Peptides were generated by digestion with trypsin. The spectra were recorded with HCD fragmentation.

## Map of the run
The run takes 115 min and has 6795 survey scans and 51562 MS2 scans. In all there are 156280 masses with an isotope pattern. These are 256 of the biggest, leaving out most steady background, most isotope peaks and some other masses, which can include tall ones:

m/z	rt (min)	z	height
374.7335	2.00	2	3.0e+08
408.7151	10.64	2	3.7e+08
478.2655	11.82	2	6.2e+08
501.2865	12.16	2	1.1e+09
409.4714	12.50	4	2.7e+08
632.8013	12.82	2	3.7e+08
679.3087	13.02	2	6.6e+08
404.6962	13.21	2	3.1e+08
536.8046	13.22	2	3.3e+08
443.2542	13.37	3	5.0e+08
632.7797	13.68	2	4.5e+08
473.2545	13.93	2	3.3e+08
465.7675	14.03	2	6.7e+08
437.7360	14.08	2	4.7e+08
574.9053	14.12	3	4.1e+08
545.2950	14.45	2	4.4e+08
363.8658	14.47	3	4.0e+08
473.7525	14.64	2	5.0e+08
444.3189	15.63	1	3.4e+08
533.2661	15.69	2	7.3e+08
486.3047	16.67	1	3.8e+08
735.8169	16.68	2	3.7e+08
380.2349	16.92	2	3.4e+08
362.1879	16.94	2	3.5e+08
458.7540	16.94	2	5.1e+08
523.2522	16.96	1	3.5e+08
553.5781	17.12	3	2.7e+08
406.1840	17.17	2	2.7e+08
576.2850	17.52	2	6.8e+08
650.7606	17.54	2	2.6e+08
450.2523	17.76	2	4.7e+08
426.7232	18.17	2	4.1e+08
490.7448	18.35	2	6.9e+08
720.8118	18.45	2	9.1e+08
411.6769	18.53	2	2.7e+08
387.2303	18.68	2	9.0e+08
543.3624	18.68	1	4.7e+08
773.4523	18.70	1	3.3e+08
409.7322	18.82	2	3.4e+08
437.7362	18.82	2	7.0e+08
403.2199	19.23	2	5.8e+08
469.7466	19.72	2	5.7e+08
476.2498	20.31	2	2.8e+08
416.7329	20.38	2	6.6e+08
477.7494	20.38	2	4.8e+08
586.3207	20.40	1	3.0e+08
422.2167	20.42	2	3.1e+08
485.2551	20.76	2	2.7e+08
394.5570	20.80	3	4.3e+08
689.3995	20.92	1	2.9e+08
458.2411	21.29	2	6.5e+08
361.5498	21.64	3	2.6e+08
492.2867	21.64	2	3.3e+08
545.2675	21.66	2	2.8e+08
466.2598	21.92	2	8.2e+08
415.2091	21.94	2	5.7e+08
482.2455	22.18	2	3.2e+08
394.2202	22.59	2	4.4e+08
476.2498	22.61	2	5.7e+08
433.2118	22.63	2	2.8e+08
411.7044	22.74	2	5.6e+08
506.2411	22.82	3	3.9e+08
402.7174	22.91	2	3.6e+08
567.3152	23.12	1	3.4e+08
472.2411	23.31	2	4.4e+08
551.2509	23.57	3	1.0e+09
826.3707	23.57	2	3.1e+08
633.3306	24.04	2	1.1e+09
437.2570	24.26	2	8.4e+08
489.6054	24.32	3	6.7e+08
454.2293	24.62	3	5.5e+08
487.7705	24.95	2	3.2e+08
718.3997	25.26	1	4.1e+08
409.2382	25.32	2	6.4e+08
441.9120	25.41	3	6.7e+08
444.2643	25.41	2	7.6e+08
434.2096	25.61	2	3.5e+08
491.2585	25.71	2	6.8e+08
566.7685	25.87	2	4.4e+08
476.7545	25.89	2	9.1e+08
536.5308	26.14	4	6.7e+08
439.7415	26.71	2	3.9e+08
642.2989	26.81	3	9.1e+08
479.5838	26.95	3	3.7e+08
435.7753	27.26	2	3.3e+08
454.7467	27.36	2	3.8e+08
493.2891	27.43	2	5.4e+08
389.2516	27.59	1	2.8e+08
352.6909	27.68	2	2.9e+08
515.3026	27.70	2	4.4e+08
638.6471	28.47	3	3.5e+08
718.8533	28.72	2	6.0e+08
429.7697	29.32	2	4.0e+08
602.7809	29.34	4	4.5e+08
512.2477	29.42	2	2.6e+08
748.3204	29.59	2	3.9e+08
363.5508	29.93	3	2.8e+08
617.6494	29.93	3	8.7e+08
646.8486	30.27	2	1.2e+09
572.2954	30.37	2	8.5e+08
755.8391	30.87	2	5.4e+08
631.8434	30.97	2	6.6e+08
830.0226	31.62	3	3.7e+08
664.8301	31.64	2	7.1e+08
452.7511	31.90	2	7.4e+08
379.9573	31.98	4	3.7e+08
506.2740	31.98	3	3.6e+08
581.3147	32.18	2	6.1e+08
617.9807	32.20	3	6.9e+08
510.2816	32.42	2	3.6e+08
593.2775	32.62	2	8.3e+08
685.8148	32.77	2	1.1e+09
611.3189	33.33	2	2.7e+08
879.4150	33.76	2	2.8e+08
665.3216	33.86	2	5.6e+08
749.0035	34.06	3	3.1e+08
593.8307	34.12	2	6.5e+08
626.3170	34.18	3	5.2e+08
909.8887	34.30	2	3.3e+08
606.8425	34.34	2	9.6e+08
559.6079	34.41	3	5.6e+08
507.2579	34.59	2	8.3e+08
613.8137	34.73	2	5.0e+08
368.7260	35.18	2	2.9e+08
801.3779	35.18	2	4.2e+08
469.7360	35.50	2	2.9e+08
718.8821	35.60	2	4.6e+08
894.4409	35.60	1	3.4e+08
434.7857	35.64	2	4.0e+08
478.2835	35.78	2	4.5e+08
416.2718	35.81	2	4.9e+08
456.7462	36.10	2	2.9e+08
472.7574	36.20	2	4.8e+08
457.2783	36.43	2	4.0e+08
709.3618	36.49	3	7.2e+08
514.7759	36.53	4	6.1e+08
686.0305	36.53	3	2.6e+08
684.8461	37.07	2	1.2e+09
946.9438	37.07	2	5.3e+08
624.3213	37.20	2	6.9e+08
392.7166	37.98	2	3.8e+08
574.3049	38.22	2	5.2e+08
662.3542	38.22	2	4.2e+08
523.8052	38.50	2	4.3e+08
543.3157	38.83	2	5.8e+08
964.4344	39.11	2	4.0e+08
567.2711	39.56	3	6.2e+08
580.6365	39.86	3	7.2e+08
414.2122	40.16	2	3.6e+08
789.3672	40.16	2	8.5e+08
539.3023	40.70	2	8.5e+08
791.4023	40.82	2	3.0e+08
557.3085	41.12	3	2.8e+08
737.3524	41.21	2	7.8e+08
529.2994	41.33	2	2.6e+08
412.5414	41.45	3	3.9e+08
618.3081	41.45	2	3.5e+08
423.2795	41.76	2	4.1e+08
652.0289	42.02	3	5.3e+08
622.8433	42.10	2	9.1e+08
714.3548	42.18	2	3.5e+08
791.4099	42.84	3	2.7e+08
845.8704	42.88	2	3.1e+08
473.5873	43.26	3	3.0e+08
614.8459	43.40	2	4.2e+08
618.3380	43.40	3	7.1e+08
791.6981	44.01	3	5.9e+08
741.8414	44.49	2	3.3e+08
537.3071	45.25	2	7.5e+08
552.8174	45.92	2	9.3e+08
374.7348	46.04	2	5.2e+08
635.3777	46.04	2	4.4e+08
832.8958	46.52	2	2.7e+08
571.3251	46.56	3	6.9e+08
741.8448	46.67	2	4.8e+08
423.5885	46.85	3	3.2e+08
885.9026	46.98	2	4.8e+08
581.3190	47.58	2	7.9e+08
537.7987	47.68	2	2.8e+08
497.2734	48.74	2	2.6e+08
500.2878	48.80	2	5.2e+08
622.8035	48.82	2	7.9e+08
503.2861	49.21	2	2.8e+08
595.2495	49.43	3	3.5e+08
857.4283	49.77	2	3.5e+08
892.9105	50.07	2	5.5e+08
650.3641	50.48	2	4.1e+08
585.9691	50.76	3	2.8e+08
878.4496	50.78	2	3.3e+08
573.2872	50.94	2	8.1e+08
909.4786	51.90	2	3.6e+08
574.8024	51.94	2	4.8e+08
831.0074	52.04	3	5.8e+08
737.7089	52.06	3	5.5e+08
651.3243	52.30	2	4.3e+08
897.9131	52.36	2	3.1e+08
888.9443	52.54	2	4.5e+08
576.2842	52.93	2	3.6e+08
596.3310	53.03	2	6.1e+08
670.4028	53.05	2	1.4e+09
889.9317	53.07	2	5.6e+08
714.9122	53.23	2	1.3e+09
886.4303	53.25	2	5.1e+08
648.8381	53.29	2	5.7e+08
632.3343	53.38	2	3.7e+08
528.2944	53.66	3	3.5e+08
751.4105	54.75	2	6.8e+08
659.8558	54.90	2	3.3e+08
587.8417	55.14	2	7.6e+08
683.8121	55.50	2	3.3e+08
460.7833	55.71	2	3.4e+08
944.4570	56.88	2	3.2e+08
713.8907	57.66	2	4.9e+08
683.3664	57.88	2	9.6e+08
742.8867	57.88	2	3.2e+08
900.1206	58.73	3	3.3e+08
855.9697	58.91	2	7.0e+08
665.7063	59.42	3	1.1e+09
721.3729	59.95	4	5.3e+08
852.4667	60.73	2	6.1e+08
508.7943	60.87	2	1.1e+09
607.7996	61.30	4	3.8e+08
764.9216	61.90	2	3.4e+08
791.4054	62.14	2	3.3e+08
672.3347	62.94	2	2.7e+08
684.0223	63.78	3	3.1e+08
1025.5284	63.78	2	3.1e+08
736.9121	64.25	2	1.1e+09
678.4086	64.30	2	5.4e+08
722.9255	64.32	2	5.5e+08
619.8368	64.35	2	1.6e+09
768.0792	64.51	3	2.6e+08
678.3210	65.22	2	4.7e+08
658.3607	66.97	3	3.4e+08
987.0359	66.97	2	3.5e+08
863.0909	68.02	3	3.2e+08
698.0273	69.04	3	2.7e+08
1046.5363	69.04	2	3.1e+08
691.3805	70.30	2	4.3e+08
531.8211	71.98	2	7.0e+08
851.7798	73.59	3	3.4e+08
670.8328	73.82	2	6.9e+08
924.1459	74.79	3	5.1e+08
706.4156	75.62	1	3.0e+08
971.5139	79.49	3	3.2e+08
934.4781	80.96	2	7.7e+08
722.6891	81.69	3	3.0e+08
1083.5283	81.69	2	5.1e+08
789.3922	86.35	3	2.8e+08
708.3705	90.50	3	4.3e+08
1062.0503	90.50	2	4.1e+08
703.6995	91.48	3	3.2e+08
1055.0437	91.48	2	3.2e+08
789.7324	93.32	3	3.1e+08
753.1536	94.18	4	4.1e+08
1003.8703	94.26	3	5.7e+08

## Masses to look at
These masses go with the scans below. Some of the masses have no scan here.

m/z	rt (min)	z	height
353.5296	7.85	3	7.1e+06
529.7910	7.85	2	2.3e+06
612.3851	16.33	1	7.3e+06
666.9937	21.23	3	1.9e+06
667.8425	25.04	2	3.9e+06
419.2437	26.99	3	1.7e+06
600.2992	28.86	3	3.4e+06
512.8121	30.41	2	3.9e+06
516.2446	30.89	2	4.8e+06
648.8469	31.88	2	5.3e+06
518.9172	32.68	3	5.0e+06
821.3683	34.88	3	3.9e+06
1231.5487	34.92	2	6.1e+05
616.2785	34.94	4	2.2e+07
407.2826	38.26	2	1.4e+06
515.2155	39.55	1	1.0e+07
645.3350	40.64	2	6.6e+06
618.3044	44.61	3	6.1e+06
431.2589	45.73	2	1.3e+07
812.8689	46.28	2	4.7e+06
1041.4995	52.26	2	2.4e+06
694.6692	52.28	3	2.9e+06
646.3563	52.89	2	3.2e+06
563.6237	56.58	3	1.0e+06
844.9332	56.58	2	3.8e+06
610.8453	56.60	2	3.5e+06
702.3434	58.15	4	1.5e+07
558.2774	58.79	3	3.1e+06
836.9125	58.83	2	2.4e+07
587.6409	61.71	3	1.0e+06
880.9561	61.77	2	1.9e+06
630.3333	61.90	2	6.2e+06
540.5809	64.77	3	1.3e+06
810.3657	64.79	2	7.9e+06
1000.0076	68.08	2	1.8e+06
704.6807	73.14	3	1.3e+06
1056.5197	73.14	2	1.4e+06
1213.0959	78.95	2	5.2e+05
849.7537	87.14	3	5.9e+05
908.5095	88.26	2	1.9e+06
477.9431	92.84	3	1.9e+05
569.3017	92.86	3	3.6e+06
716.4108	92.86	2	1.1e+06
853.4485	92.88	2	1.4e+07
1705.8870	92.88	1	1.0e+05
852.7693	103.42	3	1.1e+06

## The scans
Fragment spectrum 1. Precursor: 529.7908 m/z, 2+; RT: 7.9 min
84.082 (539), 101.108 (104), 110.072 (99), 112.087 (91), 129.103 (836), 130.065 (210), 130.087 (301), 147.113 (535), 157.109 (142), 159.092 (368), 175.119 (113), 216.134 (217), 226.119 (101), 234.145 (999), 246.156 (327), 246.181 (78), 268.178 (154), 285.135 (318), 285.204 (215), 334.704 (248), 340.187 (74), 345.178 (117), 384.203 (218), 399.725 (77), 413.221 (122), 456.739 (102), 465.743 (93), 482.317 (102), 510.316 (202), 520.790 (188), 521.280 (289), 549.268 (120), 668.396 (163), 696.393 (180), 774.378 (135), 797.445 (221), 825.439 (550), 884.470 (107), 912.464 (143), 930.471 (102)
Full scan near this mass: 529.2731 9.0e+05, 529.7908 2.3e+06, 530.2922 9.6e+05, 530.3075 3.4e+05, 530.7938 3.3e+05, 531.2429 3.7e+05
Labelled peaks: 147.11 y1 +K; 234.15 y2 +S; 549.27 y4 +WE; 774.38 y6 +PQ; 285.20 b2 +RK; 510.32 b4 +PQ; 696.39 b5 +W; 825.44 b6 +E; 413.22 b6^2; 912.46 b7 +S; 456.74 b7^2; 129.10 y1-H2O; 130.09 y1-NH3; 216.13 y2-H2O; 345.18 y3-H2O; 884.47 y7-H2O; 268.18 b2-NH3; 340.19 b5-NH3^2; 482.32 a4; 668.40 a5; 797.45 a6; 520.79 parent-H2O^2; 521.28 parent-NH3^2; 226.12 int PQ; 84.08 immonium K-NH3; 101.11 immonium K; 112.09 immonium R-NH3; 159.09 immonium W
Rank 1: RKPQWESK (prob. 99%)

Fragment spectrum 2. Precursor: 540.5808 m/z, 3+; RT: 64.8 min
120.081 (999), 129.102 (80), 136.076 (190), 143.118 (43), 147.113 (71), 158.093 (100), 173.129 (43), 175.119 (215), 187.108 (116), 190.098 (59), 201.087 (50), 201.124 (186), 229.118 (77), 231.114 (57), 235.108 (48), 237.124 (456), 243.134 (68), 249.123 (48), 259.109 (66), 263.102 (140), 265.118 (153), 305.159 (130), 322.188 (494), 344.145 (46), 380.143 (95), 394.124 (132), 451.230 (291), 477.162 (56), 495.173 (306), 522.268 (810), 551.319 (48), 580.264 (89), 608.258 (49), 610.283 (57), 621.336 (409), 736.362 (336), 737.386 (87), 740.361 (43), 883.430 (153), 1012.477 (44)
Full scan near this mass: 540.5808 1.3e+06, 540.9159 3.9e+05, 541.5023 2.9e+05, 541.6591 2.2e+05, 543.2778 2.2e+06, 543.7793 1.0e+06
Labelled peaks: 175.12 y1 +R; 322.19 y2 +F; 451.23 y3 +E; 522.27 y4 +A; 621.34 y5 +V; 736.36 y6 +D; 883.43 y7 +F; 1012.48 y8 +E; 265.12 b2 +TY; 380.14 b3 +D; 495.17 b4 +D; 608.26 b5 +I; 158.09 y1-NH3; 305.16 y2-NH3; 477.16 b4-H2O; 237.12 a2; 580.26 a5; 201.09 int AE; 201.12 int DI-CO; 229.12 int DI; 235.11 int FD-CO; 243.13 int IE; 263.10 int FD; 344.15 int DDI; 394.12 int YDD; 120.08 immonium F; 136.08 immonium Y
Rank 1: TYDDIEFDVAEFR (prob. 99%)

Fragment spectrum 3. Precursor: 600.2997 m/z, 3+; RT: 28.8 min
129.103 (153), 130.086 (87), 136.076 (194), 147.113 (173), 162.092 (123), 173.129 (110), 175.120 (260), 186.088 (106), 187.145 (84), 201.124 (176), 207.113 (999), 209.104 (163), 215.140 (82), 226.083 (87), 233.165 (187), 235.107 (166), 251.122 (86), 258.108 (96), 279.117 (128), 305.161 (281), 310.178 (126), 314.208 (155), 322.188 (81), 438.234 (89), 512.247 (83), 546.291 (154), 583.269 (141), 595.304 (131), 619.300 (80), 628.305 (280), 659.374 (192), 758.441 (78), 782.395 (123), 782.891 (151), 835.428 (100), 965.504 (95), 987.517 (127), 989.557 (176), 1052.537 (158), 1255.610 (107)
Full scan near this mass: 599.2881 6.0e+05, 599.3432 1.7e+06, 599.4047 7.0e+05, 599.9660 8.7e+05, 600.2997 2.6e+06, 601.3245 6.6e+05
Labelled peaks: 147.11 y1 +K; 310.18 y2 +Y; 438.23 y3 +Q; 965.50 y8; 1052.54 y9 +S; 595.30 y10^2 +H; 782.40 y14^2; 235.11 b2 +SF; 129.10 y1-H2O; 130.09 y1-NH3; 207.11 a2; 136.08 immonium Y; 782.89 y14^2 iso1
Rank 1: SFSTSVHSVNTNVQYK picked at isotope +1 (prob. 90%)

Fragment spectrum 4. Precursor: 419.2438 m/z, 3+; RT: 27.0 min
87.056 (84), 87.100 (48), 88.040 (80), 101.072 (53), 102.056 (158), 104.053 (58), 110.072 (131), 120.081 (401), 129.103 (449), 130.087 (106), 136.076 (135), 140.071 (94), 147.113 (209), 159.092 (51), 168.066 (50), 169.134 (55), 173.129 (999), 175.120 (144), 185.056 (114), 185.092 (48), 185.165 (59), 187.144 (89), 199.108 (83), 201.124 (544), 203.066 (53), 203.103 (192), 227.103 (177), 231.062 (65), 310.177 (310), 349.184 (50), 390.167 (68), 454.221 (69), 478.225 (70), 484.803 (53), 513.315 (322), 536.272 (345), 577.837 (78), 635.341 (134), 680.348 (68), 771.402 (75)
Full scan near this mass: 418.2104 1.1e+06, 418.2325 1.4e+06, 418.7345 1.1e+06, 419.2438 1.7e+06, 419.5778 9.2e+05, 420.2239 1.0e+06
Labelled peaks: 175.12 y1 +R; 484.80 y8^2; 513.32 y9^2 +G; 577.84 y10^2 +E; 203.10 a2; 87.06 immonium N; 102.06 immonium E
Rank 1: TEGSLNIIRPR (prob. 90%)

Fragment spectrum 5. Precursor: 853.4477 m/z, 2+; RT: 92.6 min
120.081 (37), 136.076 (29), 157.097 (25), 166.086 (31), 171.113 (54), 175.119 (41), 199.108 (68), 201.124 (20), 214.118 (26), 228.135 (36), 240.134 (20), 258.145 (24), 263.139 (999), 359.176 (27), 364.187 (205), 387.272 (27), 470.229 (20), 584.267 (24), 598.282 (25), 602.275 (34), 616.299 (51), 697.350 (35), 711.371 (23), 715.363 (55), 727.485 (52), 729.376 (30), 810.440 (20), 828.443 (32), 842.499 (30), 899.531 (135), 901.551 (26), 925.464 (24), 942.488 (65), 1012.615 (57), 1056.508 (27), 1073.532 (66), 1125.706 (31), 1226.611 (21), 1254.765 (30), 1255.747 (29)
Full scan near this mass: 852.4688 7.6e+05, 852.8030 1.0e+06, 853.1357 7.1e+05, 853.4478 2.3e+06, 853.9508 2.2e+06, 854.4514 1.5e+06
Labelled peaks: 166.09 y1 +F; 263.14 y2 +P; 364.19 y3 +T; 157.10 b2 +VG; 228.14 b3 +A; 602.28 b7; 715.36 b8 +L; 828.44 b9 +L; 942.49 b10 +N; 1073.53 b11 +M; 584.27 b7-H2O; 697.35 b8-H2O; 810.44 b9-H2O; 925.46 b10-NH3; 1056.51 b11-NH3; 1226.61 b13-NH3; 171.11 int LG; 199.11 int TP; 201.12 int VT; 240.13 int GVT-H2O; 258.15 int GVT; 359.18 int LNM; 120.08 immonium F
Rank 1: VGASESALLNMLGVTPF (prob. 99%)

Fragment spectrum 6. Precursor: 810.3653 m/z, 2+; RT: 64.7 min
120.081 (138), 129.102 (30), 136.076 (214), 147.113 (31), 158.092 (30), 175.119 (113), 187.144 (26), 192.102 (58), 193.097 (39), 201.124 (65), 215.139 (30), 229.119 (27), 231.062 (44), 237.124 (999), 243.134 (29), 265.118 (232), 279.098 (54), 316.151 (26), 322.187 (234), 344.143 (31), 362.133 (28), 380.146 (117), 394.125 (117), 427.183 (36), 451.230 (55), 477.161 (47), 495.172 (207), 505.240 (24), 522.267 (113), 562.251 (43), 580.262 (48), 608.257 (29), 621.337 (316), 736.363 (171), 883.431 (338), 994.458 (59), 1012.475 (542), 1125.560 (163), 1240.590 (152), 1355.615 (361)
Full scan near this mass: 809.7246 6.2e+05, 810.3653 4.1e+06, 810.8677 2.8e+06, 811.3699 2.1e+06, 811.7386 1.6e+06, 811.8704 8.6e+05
Same neutral mass as scan 2, in a different charge state and at about the same time. Recurring here: scan 2's y1, y2, y3, y4, y5, y6, y7 and y8.
Labelled peaks: 175.12 y1 +R; 322.19 y2 +F; 451.23 y3 +E; 522.27 y4 +A; 621.34 y5 +V; 736.36 y6 +D; 883.43 y7 +F; 1012.48 y8 +E; 1125.56 y9 +I; 1240.59 y10 +D; 1355.62 y11 +D; 265.12 b2 +TY; 380.15 b3 +D; 495.17 b4 +D; 608.26 b5 +I; 158.09 y1-NH3; 505.24 y4-NH3; 994.46 y8-H2O; 362.13 b3-H2O; 477.16 b4-H2O; 237.12 a2; 580.26 a5; 201.12 int DI-CO; 215.14 int IE-CO; 229.12 int DI; 231.06 int DD; 243.13 int IE; 279.10 int YD; 344.14 int DDI; 394.13 int YDD; 120.08 immonium F; 136.08 immonium Y
Rank 1: TYDDIEFDVAEFR (prob. 99%)

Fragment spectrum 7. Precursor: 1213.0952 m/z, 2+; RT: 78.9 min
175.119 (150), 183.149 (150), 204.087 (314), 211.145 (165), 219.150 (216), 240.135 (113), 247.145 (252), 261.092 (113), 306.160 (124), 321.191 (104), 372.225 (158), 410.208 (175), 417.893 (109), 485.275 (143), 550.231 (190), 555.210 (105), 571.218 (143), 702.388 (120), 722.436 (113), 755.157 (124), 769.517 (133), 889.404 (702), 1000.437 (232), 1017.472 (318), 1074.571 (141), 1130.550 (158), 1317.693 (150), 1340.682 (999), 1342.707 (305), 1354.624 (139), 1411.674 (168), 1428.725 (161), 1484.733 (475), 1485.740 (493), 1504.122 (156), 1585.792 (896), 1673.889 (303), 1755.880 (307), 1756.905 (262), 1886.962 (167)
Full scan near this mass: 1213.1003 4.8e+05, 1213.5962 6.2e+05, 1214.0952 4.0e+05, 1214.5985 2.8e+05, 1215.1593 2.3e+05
Labelled peaks: 175.12 y1 +R; 306.16 y2 +M; 550.23 y4 +DE; 889.40 y7 +PLE; 1017.47 y8 +Q; 1130.55 y9 +I; 1340.68 y11 +PI; 1484.73 y13 +GS; 1585.79 y14 +T; 1755.88 y16 +GI; 247.15 b2 +VF; 410.21 b3 +Y; 1000.44 y8-NH3; 219.15 a2; 183.15 int PI-CO; 211.15 int PI; 261.09 int ME; 571.22 int FYME; 1485.74 y13 iso1
Rank 1: VFYMEGITGSPIIQPLEDEMR (prob. 99%)

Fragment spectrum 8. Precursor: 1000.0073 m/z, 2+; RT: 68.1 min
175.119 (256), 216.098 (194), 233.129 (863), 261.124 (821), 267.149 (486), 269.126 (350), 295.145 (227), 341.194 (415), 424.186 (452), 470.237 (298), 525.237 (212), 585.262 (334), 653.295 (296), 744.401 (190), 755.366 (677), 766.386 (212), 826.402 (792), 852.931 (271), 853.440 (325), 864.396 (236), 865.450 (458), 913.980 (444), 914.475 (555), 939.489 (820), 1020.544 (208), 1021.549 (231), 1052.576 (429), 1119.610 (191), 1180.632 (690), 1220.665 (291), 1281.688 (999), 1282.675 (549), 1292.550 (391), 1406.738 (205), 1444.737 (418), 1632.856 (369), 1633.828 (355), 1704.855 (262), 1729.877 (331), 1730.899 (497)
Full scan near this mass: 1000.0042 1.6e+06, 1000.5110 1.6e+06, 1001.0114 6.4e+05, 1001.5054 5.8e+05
Labelled peaks: 341.19 y3 +HGK; 470.24 y4 +E; 585.26 y5 +D; 755.37 y7 +GI; 826.40 y8 +A; 939.49 y9 +L; 1052.58 y10 +I; 1180.63 y12 +GA; 1281.69 y13 +T; 1444.74 y14 +Y; 1704.86 y16 +PY; 852.93 y16^2; 295.15 b2 +FF; 267.15 a2; 233.13 int PY-CO; 261.12 int PY; 424.19 int PYY; 525.24 int PYYT; 653.30 int PYYTGA; 853.44 y16^2 iso1
Rank 1: FFPYYTGAILAGIDEHGK (prob. 99%)

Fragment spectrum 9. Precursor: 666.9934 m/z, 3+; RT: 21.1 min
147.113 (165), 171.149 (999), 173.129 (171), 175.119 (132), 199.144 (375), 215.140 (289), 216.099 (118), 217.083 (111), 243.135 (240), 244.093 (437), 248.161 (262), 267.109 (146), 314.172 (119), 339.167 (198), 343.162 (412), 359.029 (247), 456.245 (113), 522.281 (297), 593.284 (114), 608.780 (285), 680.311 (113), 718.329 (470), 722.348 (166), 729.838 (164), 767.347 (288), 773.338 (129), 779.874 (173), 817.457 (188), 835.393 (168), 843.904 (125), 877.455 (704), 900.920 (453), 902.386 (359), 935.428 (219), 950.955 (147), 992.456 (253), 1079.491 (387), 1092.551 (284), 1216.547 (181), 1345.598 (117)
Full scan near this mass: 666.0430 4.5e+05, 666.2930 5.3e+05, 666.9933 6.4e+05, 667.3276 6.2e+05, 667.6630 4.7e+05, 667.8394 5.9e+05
Labelled peaks: 147.11 y1 +K; 248.16 y2 +T; 593.28 y5 +SEE; 680.31 y6 +S; 767.35 y7 +S; 935.43 y9 +PA; 992.46 y10 +G; 1079.49 y11 +S; 1216.55 y12 +H; 608.78 y12^2; 1345.60 y13 +E; 729.84 y14^2 +I; 900.92 y17^2 +DQV; 199.14 b2 +VV; 314.17 b3 +D; 171.15 a2; 215.14 int IE-CO; 216.10 int DQ-CO; 217.08 int SE; 243.14 int IE; 244.09 int DQ; 267.11 int EH; 343.16 int VDQ; 456.25 int DQVI
Rank 1: VVDQVIEHSGPASSSEETK (prob. 99%)

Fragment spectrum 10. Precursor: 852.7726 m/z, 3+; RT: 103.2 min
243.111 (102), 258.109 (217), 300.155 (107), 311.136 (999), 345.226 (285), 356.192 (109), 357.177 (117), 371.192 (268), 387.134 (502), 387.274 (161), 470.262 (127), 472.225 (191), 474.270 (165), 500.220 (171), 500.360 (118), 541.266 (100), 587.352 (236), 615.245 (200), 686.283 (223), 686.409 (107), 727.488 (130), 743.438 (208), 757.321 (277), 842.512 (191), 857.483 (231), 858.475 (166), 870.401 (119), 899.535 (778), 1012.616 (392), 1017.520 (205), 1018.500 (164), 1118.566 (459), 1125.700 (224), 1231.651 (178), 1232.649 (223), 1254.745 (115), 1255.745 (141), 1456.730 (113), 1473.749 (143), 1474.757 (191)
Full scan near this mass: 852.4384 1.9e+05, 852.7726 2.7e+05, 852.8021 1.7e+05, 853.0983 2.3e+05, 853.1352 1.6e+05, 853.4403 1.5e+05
Labelled peaks: no ion series assigned
Rank 1: unassigned
A peptide near this m/z would explain some peaks: VNPTELEQYNIEILGDNLIVIR, 3+, precursor 852.47. Ions: 387.27 y3; 842.51 y7; 899.54 y8; 1012.62 y9; 1125.70 y10; 1254.75 y11

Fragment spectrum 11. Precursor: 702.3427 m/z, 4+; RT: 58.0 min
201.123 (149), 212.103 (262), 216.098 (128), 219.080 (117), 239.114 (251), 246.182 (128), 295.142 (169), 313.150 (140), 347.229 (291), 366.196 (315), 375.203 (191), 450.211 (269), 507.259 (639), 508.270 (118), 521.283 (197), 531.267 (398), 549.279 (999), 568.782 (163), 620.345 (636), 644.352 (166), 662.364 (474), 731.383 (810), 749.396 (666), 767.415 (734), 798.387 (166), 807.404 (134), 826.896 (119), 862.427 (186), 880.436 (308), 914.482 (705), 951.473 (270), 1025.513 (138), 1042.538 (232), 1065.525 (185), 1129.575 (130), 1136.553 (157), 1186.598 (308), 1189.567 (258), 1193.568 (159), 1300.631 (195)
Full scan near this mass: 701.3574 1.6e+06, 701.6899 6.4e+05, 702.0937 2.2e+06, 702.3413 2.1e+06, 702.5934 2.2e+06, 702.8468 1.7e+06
Labelled peaks: no ion series assigned
Rank 1: no reliable match

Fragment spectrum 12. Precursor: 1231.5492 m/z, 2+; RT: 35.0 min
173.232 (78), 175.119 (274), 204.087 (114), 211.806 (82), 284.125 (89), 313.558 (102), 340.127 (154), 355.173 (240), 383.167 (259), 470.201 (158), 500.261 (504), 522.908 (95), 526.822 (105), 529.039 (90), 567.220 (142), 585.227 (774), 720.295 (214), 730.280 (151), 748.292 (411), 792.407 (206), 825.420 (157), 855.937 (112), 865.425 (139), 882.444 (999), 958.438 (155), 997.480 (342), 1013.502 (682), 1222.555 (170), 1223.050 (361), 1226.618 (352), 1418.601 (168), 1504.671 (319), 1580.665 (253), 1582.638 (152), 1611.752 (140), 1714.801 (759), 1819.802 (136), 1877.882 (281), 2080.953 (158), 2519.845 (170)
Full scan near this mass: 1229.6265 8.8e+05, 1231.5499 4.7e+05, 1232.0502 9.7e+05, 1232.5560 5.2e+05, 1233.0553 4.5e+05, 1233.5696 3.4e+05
Labelled peaks: 175.12 y1 +R; 500.26 y4 +STH; 825.42 y7 +PLD; 882.44 y8 +G; 997.48 y9 +D; 1504.67 y13; 1714.80 y15 +PI; 1877.88 y16 +Y; 383.17 b4; 470.20 b5 +S; 585.23 b6 +D; 748.29 b7 +Y; 958.44 b9 +PI; 1580.67 b14; 865.43 y8-NH3; 567.22 b6-H2O; 730.28 b7-H2O; 355.17 a4; 720.30 a7; 1222.56 parent-H2O^2; 1223.05 parent-NH3^2; 340.13 int HSD
Rank 1: SSAHSDYPISEQYDGPLDSTHR (prob. 90%)

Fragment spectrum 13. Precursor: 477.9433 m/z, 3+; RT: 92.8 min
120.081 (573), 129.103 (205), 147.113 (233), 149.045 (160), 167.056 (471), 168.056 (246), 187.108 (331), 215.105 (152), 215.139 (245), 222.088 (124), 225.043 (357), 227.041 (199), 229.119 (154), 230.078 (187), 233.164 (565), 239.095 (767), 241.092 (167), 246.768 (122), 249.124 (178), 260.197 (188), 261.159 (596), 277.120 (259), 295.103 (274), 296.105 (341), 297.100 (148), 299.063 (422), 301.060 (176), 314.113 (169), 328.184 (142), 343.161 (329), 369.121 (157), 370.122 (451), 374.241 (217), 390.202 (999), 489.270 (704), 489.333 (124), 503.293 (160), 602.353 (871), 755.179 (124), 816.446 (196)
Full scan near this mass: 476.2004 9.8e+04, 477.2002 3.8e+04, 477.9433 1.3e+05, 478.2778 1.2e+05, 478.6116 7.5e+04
Labelled peaks: 147.11 y1 +K; 260.20 y2 +L; 374.24 y3 +N; 489.27 y4 +D; 602.35 y5 +L; 816.45 y7 +DV; 261.16 b2 +IF; 390.20 b3 +E; 503.29 b4 +L; 129.10 y1-H2O; 233.16 a2; 229.12 int LD; 230.08 int DN; 249.12 int FE-CO; 277.12 int FE; 328.18 int LDV; 343.16 int LDN; 120.08 immonium F
Rank 1: IFELLDVLDNLK (prob. 99%)

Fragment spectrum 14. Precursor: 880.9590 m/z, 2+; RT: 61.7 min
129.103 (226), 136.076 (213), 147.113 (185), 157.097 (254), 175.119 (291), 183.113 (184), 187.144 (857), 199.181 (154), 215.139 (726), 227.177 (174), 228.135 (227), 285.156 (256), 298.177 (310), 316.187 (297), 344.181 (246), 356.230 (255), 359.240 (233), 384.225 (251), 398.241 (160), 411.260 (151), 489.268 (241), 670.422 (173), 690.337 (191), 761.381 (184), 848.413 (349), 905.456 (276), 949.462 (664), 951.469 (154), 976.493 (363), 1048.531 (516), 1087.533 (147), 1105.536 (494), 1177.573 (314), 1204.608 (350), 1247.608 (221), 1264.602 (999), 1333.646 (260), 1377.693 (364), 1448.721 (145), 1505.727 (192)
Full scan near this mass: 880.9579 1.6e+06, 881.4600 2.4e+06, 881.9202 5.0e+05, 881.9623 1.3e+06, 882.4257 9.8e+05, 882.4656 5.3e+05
Labelled peaks: 175.12 y1 +R; 359.24 y3 +AL; 690.34 y6 +SED; 761.38 y7 +A; 848.41 y8 +S; 949.46 y9 +T; 1048.53 y10 +V; 1177.57 y11 +E; 1264.60 y12 +S; 1377.69 y13 +L; 1448.72 y14 +A; 157.10 b2 +GV; 384.23 b5 +VGA; 129.10 a2; 356.23 a5; 228.14 int VGA
Rank 1: GVVGALSEVTSASEDALR (prob. 99%)
Likely co-fragmented peptide: TITLEVEASDTIENVK, 2+, precursor 881.46. Ions: 147.11 y1; 215.14 b2; 316.19 b3; 489.27 y4; 905.46 y8; 976.49 y9; 1105.54 y10; 1204.61 y11; 1333.65 y12

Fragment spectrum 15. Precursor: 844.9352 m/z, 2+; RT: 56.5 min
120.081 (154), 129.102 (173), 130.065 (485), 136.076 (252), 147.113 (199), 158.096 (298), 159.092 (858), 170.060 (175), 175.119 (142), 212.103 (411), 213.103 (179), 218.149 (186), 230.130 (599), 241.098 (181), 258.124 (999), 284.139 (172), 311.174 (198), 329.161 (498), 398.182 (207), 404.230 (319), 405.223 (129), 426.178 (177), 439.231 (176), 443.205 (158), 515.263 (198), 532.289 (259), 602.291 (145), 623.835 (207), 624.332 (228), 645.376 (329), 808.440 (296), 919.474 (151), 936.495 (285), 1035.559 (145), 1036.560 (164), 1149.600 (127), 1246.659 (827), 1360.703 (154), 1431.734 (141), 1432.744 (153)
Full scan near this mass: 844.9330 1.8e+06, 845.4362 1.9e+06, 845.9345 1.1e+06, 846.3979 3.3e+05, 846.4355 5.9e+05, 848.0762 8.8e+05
Labelled peaks: 147.11 y1 +K; 218.15 y2 +A; 404.23 y3 +W; 532.29 y4 +Q; 645.38 y5 +L; 808.44 y6 +Y; 936.50 y7 +Q; 1035.56 y8 +V; 1149.60 y9 +N; 1246.66 y10 +P; 623.84 y10^2; 1360.70 y11 +N; 1431.73 y12 +A; 258.12 b2 +WA; 329.16 b3 +A; 443.21 b4 +N; 129.10 y1-H2O; 515.26 y4-NH3; 919.47 y7-NH3; 426.18 b4-NH3; 230.13 a2; 212.10 int NP; 311.17 int PNV; 439.23 int PNVQ; 602.29 int PNVQY; 136.08 immonium Y; 159.09 immonium W; 624.33 y10^2 iso1; 1036.56 y8 iso1; 1432.74 y12 iso1
Rank 1: WAANPNVQYLQWAK (prob. 99%)

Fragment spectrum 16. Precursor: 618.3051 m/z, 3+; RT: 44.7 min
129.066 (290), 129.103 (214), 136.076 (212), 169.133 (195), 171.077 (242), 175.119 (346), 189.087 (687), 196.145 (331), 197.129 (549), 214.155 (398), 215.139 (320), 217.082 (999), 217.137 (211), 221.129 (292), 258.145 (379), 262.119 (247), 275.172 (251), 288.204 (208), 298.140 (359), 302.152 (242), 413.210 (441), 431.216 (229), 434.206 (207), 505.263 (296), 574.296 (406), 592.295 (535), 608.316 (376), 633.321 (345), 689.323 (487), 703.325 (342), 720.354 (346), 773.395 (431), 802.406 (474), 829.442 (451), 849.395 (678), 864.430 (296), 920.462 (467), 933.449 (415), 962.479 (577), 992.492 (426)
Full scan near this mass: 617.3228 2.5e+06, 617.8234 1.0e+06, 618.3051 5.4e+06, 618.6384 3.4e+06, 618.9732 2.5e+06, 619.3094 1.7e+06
Labelled peaks: 275.17 y2 +QK; 505.26 y4 +TE; 592.30 y5 +S; 720.35 y6 +Q; 849.40 y7 +E; 962.48 y8 +L; 217.08 b2 +SE; 431.22 b4 +IT; 129.10 y1-H2O; 258.15 y2-NH3; 703.33 y6-NH3; 189.09 a2; 434.21 int TFNA
Rank 1: SEITFNAQLEQSTEQK (prob. 99%)

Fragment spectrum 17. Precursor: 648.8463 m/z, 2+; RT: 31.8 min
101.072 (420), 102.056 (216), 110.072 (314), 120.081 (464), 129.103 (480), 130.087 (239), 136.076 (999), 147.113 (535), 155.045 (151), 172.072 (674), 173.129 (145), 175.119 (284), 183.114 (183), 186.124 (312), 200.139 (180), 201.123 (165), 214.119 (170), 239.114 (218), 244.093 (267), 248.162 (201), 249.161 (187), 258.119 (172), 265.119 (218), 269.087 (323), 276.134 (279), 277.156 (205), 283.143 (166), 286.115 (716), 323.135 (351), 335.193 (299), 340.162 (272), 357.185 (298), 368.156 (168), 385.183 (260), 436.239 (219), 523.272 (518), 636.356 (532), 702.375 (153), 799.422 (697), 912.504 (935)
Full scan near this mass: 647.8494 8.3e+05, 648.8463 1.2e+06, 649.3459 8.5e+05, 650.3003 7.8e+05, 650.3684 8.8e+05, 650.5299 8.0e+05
Labelled peaks: 147.11 y1 +K; 248.16 y2 +T; 335.19 y3 +S; 436.24 y4 +T; 523.27 y5 +S; 636.36 y6 +I; 799.42 y7 +Y; 912.50 y8 +L; 172.07 b2 +GN; 286.12 b3 +N; 385.18 b4 +V; 129.10 y1-H2O; 130.09 y1-NH3; 155.05 b2-NH3; 269.09 b3-NH3; 368.16 b4-NH3; 258.12 a3; 357.19 a4; 173.13 int IS-CO; 183.11 int IS-H2O; 186.12 int NV-CO; 201.12 int IS; 214.12 int NV; 249.16 int LY-CO; 277.16 int LY; 136.08 immonium Y
Rank 1: GNNVLYISTSTK (prob. 99%)

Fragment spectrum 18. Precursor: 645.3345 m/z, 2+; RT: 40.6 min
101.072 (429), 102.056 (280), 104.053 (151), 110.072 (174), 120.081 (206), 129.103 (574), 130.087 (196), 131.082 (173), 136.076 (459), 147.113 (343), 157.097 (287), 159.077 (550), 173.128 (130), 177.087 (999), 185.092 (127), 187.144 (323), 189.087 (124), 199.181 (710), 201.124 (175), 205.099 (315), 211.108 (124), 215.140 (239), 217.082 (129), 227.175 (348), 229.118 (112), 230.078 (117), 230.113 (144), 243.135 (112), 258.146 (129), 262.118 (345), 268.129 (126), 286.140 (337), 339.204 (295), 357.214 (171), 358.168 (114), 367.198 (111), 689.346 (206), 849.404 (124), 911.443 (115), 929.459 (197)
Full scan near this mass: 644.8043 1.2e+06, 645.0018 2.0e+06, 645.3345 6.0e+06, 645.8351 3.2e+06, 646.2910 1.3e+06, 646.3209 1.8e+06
Labelled peaks: no ion series assigned
Rank 1: unassigned

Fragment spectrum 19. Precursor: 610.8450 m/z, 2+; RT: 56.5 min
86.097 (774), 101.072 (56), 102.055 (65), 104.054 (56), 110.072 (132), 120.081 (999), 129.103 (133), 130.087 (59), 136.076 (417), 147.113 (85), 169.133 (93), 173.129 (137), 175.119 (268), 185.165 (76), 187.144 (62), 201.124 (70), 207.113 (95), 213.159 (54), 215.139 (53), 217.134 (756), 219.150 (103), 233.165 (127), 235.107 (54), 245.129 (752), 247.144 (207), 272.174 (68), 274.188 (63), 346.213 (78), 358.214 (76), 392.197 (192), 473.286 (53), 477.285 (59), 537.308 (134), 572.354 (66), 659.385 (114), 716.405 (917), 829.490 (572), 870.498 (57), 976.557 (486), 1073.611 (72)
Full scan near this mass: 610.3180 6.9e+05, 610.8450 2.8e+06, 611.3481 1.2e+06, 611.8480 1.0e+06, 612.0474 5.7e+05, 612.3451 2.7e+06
Labelled peaks: 175.12 y1 +R; 274.19 y2 +V; 473.29 y4 +QA; 572.35 y5 +V; 659.39 y6 +S; 716.41 y7 +G; 829.49 y8 +I; 976.56 y9 +F; 1073.61 y10 +P; 537.31 y10^2; 245.13 b2 +FP; 392.20 b3 +F; 217.13 a2; 358.21 int PFI; 86.10 immonium L/I; 101.07 immonium Q; 120.08 immonium F
Rank 1: FPFIGSVQAVR (prob. 99%)

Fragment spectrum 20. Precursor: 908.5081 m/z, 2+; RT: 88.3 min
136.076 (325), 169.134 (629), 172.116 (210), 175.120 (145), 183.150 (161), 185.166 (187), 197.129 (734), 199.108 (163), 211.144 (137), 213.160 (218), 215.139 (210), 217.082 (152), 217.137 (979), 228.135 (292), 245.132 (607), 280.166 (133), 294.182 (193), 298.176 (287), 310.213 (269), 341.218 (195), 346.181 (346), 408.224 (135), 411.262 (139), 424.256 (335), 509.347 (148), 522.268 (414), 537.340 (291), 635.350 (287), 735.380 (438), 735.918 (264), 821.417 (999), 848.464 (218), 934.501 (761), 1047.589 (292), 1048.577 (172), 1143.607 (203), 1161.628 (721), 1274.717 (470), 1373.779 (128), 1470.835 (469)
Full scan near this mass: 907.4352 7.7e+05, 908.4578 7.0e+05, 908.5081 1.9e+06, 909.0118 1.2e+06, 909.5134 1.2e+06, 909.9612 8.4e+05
Labelled peaks: 294.18 y2 +FK; 408.22 y3 +N; 522.27 y4 +N; 635.35 y5 +I; 821.42 y7 +GE; 934.50 y8 +L; 1047.59 y9 +L; 1161.63 y10 +N; 1274.72 y11 +I; 1373.78 y12 +V; 1470.84 y13 +P; 735.92 y13^2; 245.13 b2 +ML; 346.18 b3 +T; 217.14 a2; 169.13 int PV-CO; 185.17 int VI-CO; 197.13 int PV; 199.11 int TP; 213.16 int VI; 215.14 int LT; 228.14 int IN; 280.17 int TPV-H2O; 298.18 int TPV; 310.21 int PVI; 341.22 int INL; 411.26 int LTPV; 424.26 int PVIN; 537.34 int PVINL
Rank 1: MLTPVINLLGEINNFK (prob. 99%)

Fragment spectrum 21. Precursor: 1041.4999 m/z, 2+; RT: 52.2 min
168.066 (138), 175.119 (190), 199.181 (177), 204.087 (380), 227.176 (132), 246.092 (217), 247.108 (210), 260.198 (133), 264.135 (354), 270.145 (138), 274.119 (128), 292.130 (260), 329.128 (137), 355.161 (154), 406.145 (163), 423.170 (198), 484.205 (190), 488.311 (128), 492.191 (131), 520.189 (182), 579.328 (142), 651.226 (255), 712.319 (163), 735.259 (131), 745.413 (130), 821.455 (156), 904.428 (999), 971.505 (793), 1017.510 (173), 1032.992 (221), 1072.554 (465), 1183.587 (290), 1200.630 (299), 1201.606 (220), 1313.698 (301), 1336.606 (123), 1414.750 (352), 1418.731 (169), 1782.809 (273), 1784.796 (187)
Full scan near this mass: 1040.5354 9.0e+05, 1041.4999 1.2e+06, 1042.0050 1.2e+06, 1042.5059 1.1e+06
Labelled peaks: 260.20 y2 +LK; 488.31 y4 +VE; 745.41 y6 +QE; 971.51 y8 +PE; 1072.55 y9 +T; 1313.70 y11 +IQ; 1414.75 y12 +T; 292.13 b2 +QY; 423.17 b3 +M; 1183.59 y10-NH3; 274.12 b2-H2O; 406.15 b3-NH3; 520.19 b4-NH3; 651.23 b5-NH3; 264.14 a2; 1032.99 parent-NH3^2; 246.09 int MN; 355.16 int PEQ; 484.21 int PEQE; 712.32 int PEQEVE
Rank 1: QYMNMTIQTPEQEVELK (prob. 99%)

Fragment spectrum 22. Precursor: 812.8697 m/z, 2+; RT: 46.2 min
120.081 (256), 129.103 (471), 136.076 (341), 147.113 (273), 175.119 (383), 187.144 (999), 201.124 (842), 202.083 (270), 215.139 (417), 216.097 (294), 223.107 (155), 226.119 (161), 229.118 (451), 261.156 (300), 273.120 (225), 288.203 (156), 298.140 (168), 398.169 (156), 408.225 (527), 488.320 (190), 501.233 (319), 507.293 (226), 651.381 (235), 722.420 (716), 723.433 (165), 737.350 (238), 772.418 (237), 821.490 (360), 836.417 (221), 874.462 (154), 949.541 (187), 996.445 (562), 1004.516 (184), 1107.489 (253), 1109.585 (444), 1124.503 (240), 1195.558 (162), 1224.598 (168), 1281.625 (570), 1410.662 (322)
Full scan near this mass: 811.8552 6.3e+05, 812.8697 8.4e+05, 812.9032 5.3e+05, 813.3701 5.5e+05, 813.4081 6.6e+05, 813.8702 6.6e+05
Labelled peaks: 147.11 y1 +K; 261.16 y2 +N; 408.23 y3 +F; 507.29 y4 +V; 737.35 y6 +DD; 836.42 y7 +V; 996.45 y8 +C[Carbamidomethyl]; 1124.50 y9 +Q; 1195.56 y10 +A; 229.12 b2 +DL; 501.23 b5 +SNA; 129.10 y1-H2O; 1107.49 y9-NH3; 298.14 b3-H2O; 201.12 a2; 273.12 int SNA; 120.08 immonium F
Rank 1: DLSNAQC[Carbamidomethyl]VDDVFNK (prob. 99%)

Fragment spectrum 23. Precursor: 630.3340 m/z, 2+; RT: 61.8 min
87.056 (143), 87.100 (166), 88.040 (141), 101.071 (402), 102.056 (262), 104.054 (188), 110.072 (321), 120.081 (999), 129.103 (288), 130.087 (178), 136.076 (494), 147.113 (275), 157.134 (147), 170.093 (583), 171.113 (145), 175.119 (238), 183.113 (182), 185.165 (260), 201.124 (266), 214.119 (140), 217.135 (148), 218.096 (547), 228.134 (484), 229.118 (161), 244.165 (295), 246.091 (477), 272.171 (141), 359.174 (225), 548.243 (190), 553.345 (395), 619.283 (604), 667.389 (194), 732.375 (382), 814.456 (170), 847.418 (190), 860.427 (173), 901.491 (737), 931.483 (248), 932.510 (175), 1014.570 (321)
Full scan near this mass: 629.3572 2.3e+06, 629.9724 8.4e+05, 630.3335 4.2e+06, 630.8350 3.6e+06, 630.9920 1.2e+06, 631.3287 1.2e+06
Labelled peaks: 175.12 y1 +R; 272.17 y2 +P; 553.35 y5 +PIA; 667.39 y6 +N; 814.46 y7 +F; 901.49 y8 +S; 1014.57 y9 +I; 246.09 b2 +NM; 359.17 b3 +I; 87.06 a1; 218.10 a2; 104.05 immonium M; 120.08 immonium F
Rank 1: NMISFNPIAPR (prob. 99%)

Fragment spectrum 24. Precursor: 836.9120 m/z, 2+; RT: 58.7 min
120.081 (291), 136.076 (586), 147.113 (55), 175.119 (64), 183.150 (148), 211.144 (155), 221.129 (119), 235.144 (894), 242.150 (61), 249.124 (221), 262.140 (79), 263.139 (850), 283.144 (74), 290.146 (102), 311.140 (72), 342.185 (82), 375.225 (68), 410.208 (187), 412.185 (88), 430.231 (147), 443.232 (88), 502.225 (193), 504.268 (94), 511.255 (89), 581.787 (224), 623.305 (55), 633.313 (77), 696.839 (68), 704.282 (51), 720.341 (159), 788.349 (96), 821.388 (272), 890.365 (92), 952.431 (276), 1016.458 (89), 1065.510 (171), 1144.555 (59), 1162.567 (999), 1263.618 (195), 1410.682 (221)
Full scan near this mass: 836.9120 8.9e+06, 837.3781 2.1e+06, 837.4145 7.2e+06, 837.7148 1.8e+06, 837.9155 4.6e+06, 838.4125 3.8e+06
Labelled peaks: 147.11 y1 +K; 262.14 y2 +D; 375.23 y3 +L; 504.27 y4 +E; 633.31 y5 +E; 720.34 y6 +S; 821.39 y7 +T; 952.43 y8 +M; 1065.51 y9 +L; 1162.57 y10 +P; 581.79 y10^2; 1263.62 y11 +T; 1410.68 y12 +F; 263.14 b2 +VY; 410.21 b3 +F; 511.26 b4 +T; 1144.56 y10-H2O; 623.31 y11-H2O^2; 696.84 y12-H2O^2; 235.14 a2; 183.15 int PL-CO; 211.14 int PL; 221.13 int FT-CO; 249.12 int FT; 283.14 int YF-CO; 311.14 int YF; 342.19 int PLM; 412.19 int YFT; 443.23 int TPLM; 120.08 immonium F; 136.08 immonium Y
Rank 1: VYFTPLMTSEELDK (prob. 99%)

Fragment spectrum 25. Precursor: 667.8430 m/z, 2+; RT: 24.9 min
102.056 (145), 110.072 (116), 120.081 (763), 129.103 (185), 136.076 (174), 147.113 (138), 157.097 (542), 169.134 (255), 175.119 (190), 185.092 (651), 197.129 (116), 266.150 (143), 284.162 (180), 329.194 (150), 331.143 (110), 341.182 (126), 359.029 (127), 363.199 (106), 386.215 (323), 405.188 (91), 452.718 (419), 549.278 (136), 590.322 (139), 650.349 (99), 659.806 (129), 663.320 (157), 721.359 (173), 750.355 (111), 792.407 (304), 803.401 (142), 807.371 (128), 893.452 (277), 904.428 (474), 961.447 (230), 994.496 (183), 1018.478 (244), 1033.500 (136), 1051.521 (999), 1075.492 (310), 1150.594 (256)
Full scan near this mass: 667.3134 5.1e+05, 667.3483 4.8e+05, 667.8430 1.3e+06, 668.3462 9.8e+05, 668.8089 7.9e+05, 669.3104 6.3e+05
Labelled peaks: 175.12 y1 +R; 363.20 y3 +TS; 590.32 y5 +QV; 721.36 y6 +M; 792.41 y7 +A; 893.45 y8 +T; 994.50 y9 +T; 1051.52 y10 +G; 1150.59 y11 +V; 185.09 b2 +SP; 284.16 b3 +V; 341.18 b4 +G; 1033.50 y10-H2O; 266.15 b3-H2O; 157.10 a2; 169.13 int PV-CO; 197.13 int PV; 331.14 int AMQ
Rank 1: SPVGTTAMQVTSR (prob. 99%)
Likely co-fragmented peptide: GGFGGGPGSNYGPGR, 2+, precursor 668.81. Ions: 329.19 y3; 386.22 y4; 549.28 y5; 663.32 y6; 750.36 y7; 807.37 y8; 904.43 y9; 961.45 y10; 1018.48 y11; 1075.49 y12

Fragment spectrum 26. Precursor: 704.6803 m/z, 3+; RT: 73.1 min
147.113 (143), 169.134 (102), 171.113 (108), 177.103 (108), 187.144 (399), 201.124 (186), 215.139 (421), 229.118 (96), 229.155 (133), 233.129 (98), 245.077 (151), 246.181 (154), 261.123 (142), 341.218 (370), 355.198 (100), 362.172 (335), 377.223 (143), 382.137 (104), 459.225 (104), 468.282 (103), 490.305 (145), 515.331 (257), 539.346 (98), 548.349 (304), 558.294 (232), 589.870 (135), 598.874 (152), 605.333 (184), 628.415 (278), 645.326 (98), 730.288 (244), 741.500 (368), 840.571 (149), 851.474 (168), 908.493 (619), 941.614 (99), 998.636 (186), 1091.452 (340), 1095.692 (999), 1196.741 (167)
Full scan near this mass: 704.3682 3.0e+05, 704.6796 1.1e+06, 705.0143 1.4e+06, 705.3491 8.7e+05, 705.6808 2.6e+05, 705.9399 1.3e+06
Labelled peaks: 147.11 y1 +K; 246.18 y2 +V; 377.22 y3 +M; 490.31 y4 +L; 605.33 y5 +D; 851.47 y7 +FV; 908.49 y8 +G; 261.12 b2 +PY; 362.17 b3 +T; 459.23 b4 +P; 558.29 b5 +V; 645.33 b6 +S; 1091.45 b10; 229.16 y2-NH3; 233.13 a2
Rank 1: PYTPVSSDEDLGFVDLMVK (prob. 99%)

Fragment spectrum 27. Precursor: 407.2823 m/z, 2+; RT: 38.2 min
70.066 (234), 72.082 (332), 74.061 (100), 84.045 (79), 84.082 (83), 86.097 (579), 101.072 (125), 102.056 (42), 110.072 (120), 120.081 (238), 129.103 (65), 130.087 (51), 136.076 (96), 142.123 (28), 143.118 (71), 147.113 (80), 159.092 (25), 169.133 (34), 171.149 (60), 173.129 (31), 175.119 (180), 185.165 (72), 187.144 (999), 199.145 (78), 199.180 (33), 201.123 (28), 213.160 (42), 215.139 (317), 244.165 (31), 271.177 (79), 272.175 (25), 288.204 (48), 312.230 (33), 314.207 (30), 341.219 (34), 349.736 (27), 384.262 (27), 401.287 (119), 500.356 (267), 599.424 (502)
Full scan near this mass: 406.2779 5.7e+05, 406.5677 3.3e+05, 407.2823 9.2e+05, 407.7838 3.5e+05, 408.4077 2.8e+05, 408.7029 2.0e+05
Labelled peaks: 175.12 y1 +R; 288.20 y2 +I; 401.29 y3 +I; 500.36 y4 +V; 599.42 y5 +V; 215.14 b2 +TL; 314.21 b3 +V; 271.18 y2-NH3; 384.26 y3-NH3; 74.06 a1; 187.14 a2; 171.15 int VV-CO; 185.17 int LV-CO; 199.15 int VV; 213.16 int LV; 312.23 int LVV; 72.08 immonium V; 86.10 immonium L/I
Rank 1: TLVVIIR (prob. 98%)

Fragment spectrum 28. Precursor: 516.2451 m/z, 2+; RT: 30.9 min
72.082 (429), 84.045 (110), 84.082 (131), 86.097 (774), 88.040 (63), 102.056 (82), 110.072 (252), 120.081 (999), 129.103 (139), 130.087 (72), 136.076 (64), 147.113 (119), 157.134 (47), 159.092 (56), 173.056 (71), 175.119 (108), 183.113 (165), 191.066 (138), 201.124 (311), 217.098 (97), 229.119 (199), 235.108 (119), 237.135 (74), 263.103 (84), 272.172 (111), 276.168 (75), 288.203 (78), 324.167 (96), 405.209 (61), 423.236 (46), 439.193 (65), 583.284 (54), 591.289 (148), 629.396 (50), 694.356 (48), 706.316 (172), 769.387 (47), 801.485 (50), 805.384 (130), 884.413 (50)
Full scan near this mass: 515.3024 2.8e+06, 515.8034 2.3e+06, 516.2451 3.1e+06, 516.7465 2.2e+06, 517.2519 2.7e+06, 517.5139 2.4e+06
Labelled peaks: 191.07 y2 +DG; 583.28 y6; 769.39 y8 +SV; 884.41 y9 +D; 263.10 b2 +FD; 173.06 y2-H2O; 235.11 a2; 324.17 int SVH; 423.24 int SVHV; 439.19 int DSVH; 72.08 immonium V; 88.04 immonium D; 110.07 immonium H; 120.08 immonium F
Rank 1: FDSVHVGVDG (prob. 75%)

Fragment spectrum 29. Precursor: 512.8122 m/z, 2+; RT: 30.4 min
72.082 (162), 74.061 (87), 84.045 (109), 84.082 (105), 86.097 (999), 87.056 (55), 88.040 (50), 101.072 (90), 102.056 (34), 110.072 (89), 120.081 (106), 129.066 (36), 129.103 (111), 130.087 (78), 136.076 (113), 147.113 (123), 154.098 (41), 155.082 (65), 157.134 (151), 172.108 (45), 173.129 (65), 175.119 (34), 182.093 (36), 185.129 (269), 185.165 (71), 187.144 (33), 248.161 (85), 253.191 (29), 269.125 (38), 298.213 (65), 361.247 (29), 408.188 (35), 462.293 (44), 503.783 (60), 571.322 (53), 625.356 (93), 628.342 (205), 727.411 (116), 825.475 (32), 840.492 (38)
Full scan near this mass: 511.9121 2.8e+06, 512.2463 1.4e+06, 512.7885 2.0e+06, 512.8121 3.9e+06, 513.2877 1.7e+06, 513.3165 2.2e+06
Labelled peaks: 147.11 y1 +K; 571.32 y6; 628.34 y7 +G; 727.41 y8 +V; 840.49 y9 +I; 185.13 b2 +IA; 298.21 b3 +I; 129.10 y1-H2O; 130.09 y1-NH3; 157.13 a2; 155.08 int GP; 269.13 int GPN; 72.08 immonium V; 84.08 immonium K-NH3; 86.10 immonium L/I; 87.06 immonium N
Rank 1: IAIVGPNGVGK (prob. 99%)
Likely co-fragmented peptide: QASLYTLTK, 2+, precursor 512.79. Ions: 248.16 y2; 361.25 y3; 462.29 y4; 625.36 y5; 825.48 y7

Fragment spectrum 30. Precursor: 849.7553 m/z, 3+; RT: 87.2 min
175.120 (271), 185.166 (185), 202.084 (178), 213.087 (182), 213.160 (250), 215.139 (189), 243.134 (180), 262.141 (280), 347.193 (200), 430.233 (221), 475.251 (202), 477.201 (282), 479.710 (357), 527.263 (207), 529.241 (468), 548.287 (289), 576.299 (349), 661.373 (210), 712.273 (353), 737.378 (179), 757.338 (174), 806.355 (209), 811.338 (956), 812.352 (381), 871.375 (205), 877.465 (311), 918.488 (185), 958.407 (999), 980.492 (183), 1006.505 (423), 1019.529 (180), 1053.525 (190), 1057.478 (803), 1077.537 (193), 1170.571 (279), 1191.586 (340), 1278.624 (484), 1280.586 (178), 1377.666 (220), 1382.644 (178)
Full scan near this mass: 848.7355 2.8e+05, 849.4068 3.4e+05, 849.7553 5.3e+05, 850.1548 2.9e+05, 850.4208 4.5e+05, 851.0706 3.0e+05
Labelled peaks: 347.19 y3 +AEK; 475.25 y4 +Q; 576.30 y5 +T; 877.47 y8 +STL; 1006.51 y9 +E; 1077.54 y10 +A; 1191.59 y11 +N; 1278.62 y12 +S; 1377.67 y13 +V; 918.49 y17^2; 712.27 b6; 811.34 b7 +V; 958.41 b8 +F; 479.71 b8^2; 1057.48 b9 +V; 529.24 b9^2; 1170.57 b10 +L; 430.23 y8-H2O^2; 737.38 y14-NH3^2; 185.17 int VL-CO; 202.08 int SN; 213.16 int VL; 215.14 int TL
Rank 1: HC[Carbamidomethyl]LDADVFVLVSNAESTLTQAEK (prob. 99%)

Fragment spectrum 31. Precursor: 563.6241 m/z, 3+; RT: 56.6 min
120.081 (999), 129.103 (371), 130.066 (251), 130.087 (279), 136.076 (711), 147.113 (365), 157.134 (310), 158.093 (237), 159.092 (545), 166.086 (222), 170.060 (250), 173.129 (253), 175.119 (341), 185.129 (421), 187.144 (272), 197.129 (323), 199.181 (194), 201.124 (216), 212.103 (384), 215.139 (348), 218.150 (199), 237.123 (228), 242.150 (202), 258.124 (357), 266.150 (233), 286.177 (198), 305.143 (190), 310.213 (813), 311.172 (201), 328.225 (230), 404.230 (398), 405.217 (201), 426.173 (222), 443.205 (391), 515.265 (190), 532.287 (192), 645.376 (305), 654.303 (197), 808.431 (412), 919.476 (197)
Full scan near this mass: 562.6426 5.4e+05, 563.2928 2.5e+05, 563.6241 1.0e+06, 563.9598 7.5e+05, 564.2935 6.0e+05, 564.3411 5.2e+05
The same neutral mass as scan 15, in a different charge state and at about the same time. Shared peaks include that scan's b2, b4, y1, y2, y3, y4, y5 and y6.
Labelled peaks: 147.11 y1 +K; 218.15 y2 +A; 404.23 y3 +W; 532.29 y4 +Q; 645.38 y5 +L; 808.43 y6 +Y; 258.12 b2 +WA; 443.21 b4 +AN; 654.30 b6 +PN; 129.10 y1-H2O; 130.09 y1-NH3; 201.12 y2-NH3; 515.27 y4-NH3; 919.48 y7-NH3; 426.17 b4-NH3; 212.10 int NP; 242.15 int LQ; 311.17 int PNV; 405.22 int QYL; 136.08 immonium Y; 159.09 immonium W
Rank 1: WAANPNVQYLQWAK (prob. 99%)

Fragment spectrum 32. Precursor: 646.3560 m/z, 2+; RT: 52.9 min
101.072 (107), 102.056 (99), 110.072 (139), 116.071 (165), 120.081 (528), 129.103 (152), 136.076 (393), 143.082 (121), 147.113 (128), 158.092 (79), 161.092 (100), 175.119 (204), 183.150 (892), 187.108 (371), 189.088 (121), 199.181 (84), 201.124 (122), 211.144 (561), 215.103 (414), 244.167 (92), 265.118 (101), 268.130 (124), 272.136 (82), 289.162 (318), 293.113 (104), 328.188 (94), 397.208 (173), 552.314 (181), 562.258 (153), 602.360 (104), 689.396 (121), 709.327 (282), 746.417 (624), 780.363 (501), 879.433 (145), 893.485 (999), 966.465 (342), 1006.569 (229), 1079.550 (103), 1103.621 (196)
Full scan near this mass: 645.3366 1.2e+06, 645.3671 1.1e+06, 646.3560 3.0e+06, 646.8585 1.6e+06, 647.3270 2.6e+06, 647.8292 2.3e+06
Labelled peaks: 175.12 y1 +R; 289.16 y2 +N; 602.36 y5 +SLL; 689.40 y6 +S; 746.42 y7 +G; 893.49 y8 +F; 1006.57 y9 +L; 1103.62 y10 +P; 552.31 y10^2; 189.09 b2 +ST; 158.09 y1-NH3; 272.14 y2-NH3; 268.13 b3-H2O; 161.09 a2; 183.15 int PL-CO; 201.12 int SL; 211.14 int PL; 120.08 immonium F
Rank 1: STPLFGSSLLNR (prob. 99%)
Likely co-fragmented peptide: DVLSVAFSADNR, 2+, precursor 647.33. Ions: 215.10 b2; 328.19 b3; 562.26 y5; 709.33 y6; 780.36 y7; 879.43 y8; 966.47 y9; 1079.55 y10

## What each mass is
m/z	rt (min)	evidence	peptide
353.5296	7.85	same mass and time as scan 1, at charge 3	RKPQWESK
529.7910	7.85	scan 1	RKPQWESK
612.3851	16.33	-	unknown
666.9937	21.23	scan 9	VVDQVIEHSGPASSSEETK
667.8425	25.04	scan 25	SPVGTTAMQVTSR
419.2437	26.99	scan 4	TEGSLNIIRPR
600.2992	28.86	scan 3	SFSTSVHSVNTNVQYK picked at isotope +1
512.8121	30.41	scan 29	IAIVGPNGVGK
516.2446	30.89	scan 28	FDSVHVGVDG (uncertain)
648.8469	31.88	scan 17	GNNVLYISTSTK
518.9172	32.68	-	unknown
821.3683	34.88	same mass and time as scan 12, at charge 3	SSAHSDYPISEQYDGPLDSTHR
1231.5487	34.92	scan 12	SSAHSDYPISEQYDGPLDSTHR
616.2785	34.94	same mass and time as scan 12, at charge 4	SSAHSDYPISEQYDGPLDSTHR
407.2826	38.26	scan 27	TLVVIIR
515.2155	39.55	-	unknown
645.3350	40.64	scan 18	unknown
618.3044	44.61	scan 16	SEITFNAQLEQSTEQK
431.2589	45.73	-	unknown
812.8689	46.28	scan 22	DLSNAQC[Carbamidomethyl]VDDVFNK
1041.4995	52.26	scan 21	QYMNMTIQTPEQEVELK
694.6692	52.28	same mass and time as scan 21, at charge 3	QYMNMTIQTPEQEVELK
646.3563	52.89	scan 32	STPLFGSSLLNR
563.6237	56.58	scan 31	WAANPNVQYLQWAK
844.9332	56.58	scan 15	WAANPNVQYLQWAK
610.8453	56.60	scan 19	FPFIGSVQAVR
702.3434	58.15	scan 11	unknown
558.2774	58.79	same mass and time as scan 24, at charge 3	VYFTPLMTSEELDK
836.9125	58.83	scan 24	VYFTPLMTSEELDK
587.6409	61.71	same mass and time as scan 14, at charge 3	GVVGALSEVTSASEDALR
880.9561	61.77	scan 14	GVVGALSEVTSASEDALR
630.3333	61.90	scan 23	NMISFNPIAPR
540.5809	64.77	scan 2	TYDDIEFDVAEFR
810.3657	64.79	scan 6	TYDDIEFDVAEFR
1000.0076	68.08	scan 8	FFPYYTGAILAGIDEHGK
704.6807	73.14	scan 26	PYTPVSSDEDLGFVDLMVK
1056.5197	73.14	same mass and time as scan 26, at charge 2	PYTPVSSDEDLGFVDLMVK
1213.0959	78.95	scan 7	VFYMEGITGSPIIQPLEDEMR
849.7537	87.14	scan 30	HC[Carbamidomethyl]LDADVFVLVSNAESTLTQAEK
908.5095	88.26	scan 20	MLTPVINLLGEINNFK
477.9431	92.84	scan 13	IFELLDVLDNLK
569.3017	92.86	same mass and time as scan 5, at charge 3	VGASESALLNMLGVTPF
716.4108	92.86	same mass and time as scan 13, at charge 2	IFELLDVLDNLK
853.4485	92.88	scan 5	VGASESALLNMLGVTPF
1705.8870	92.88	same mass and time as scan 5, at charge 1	VGASESALLNMLGVTPF
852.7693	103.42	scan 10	unknown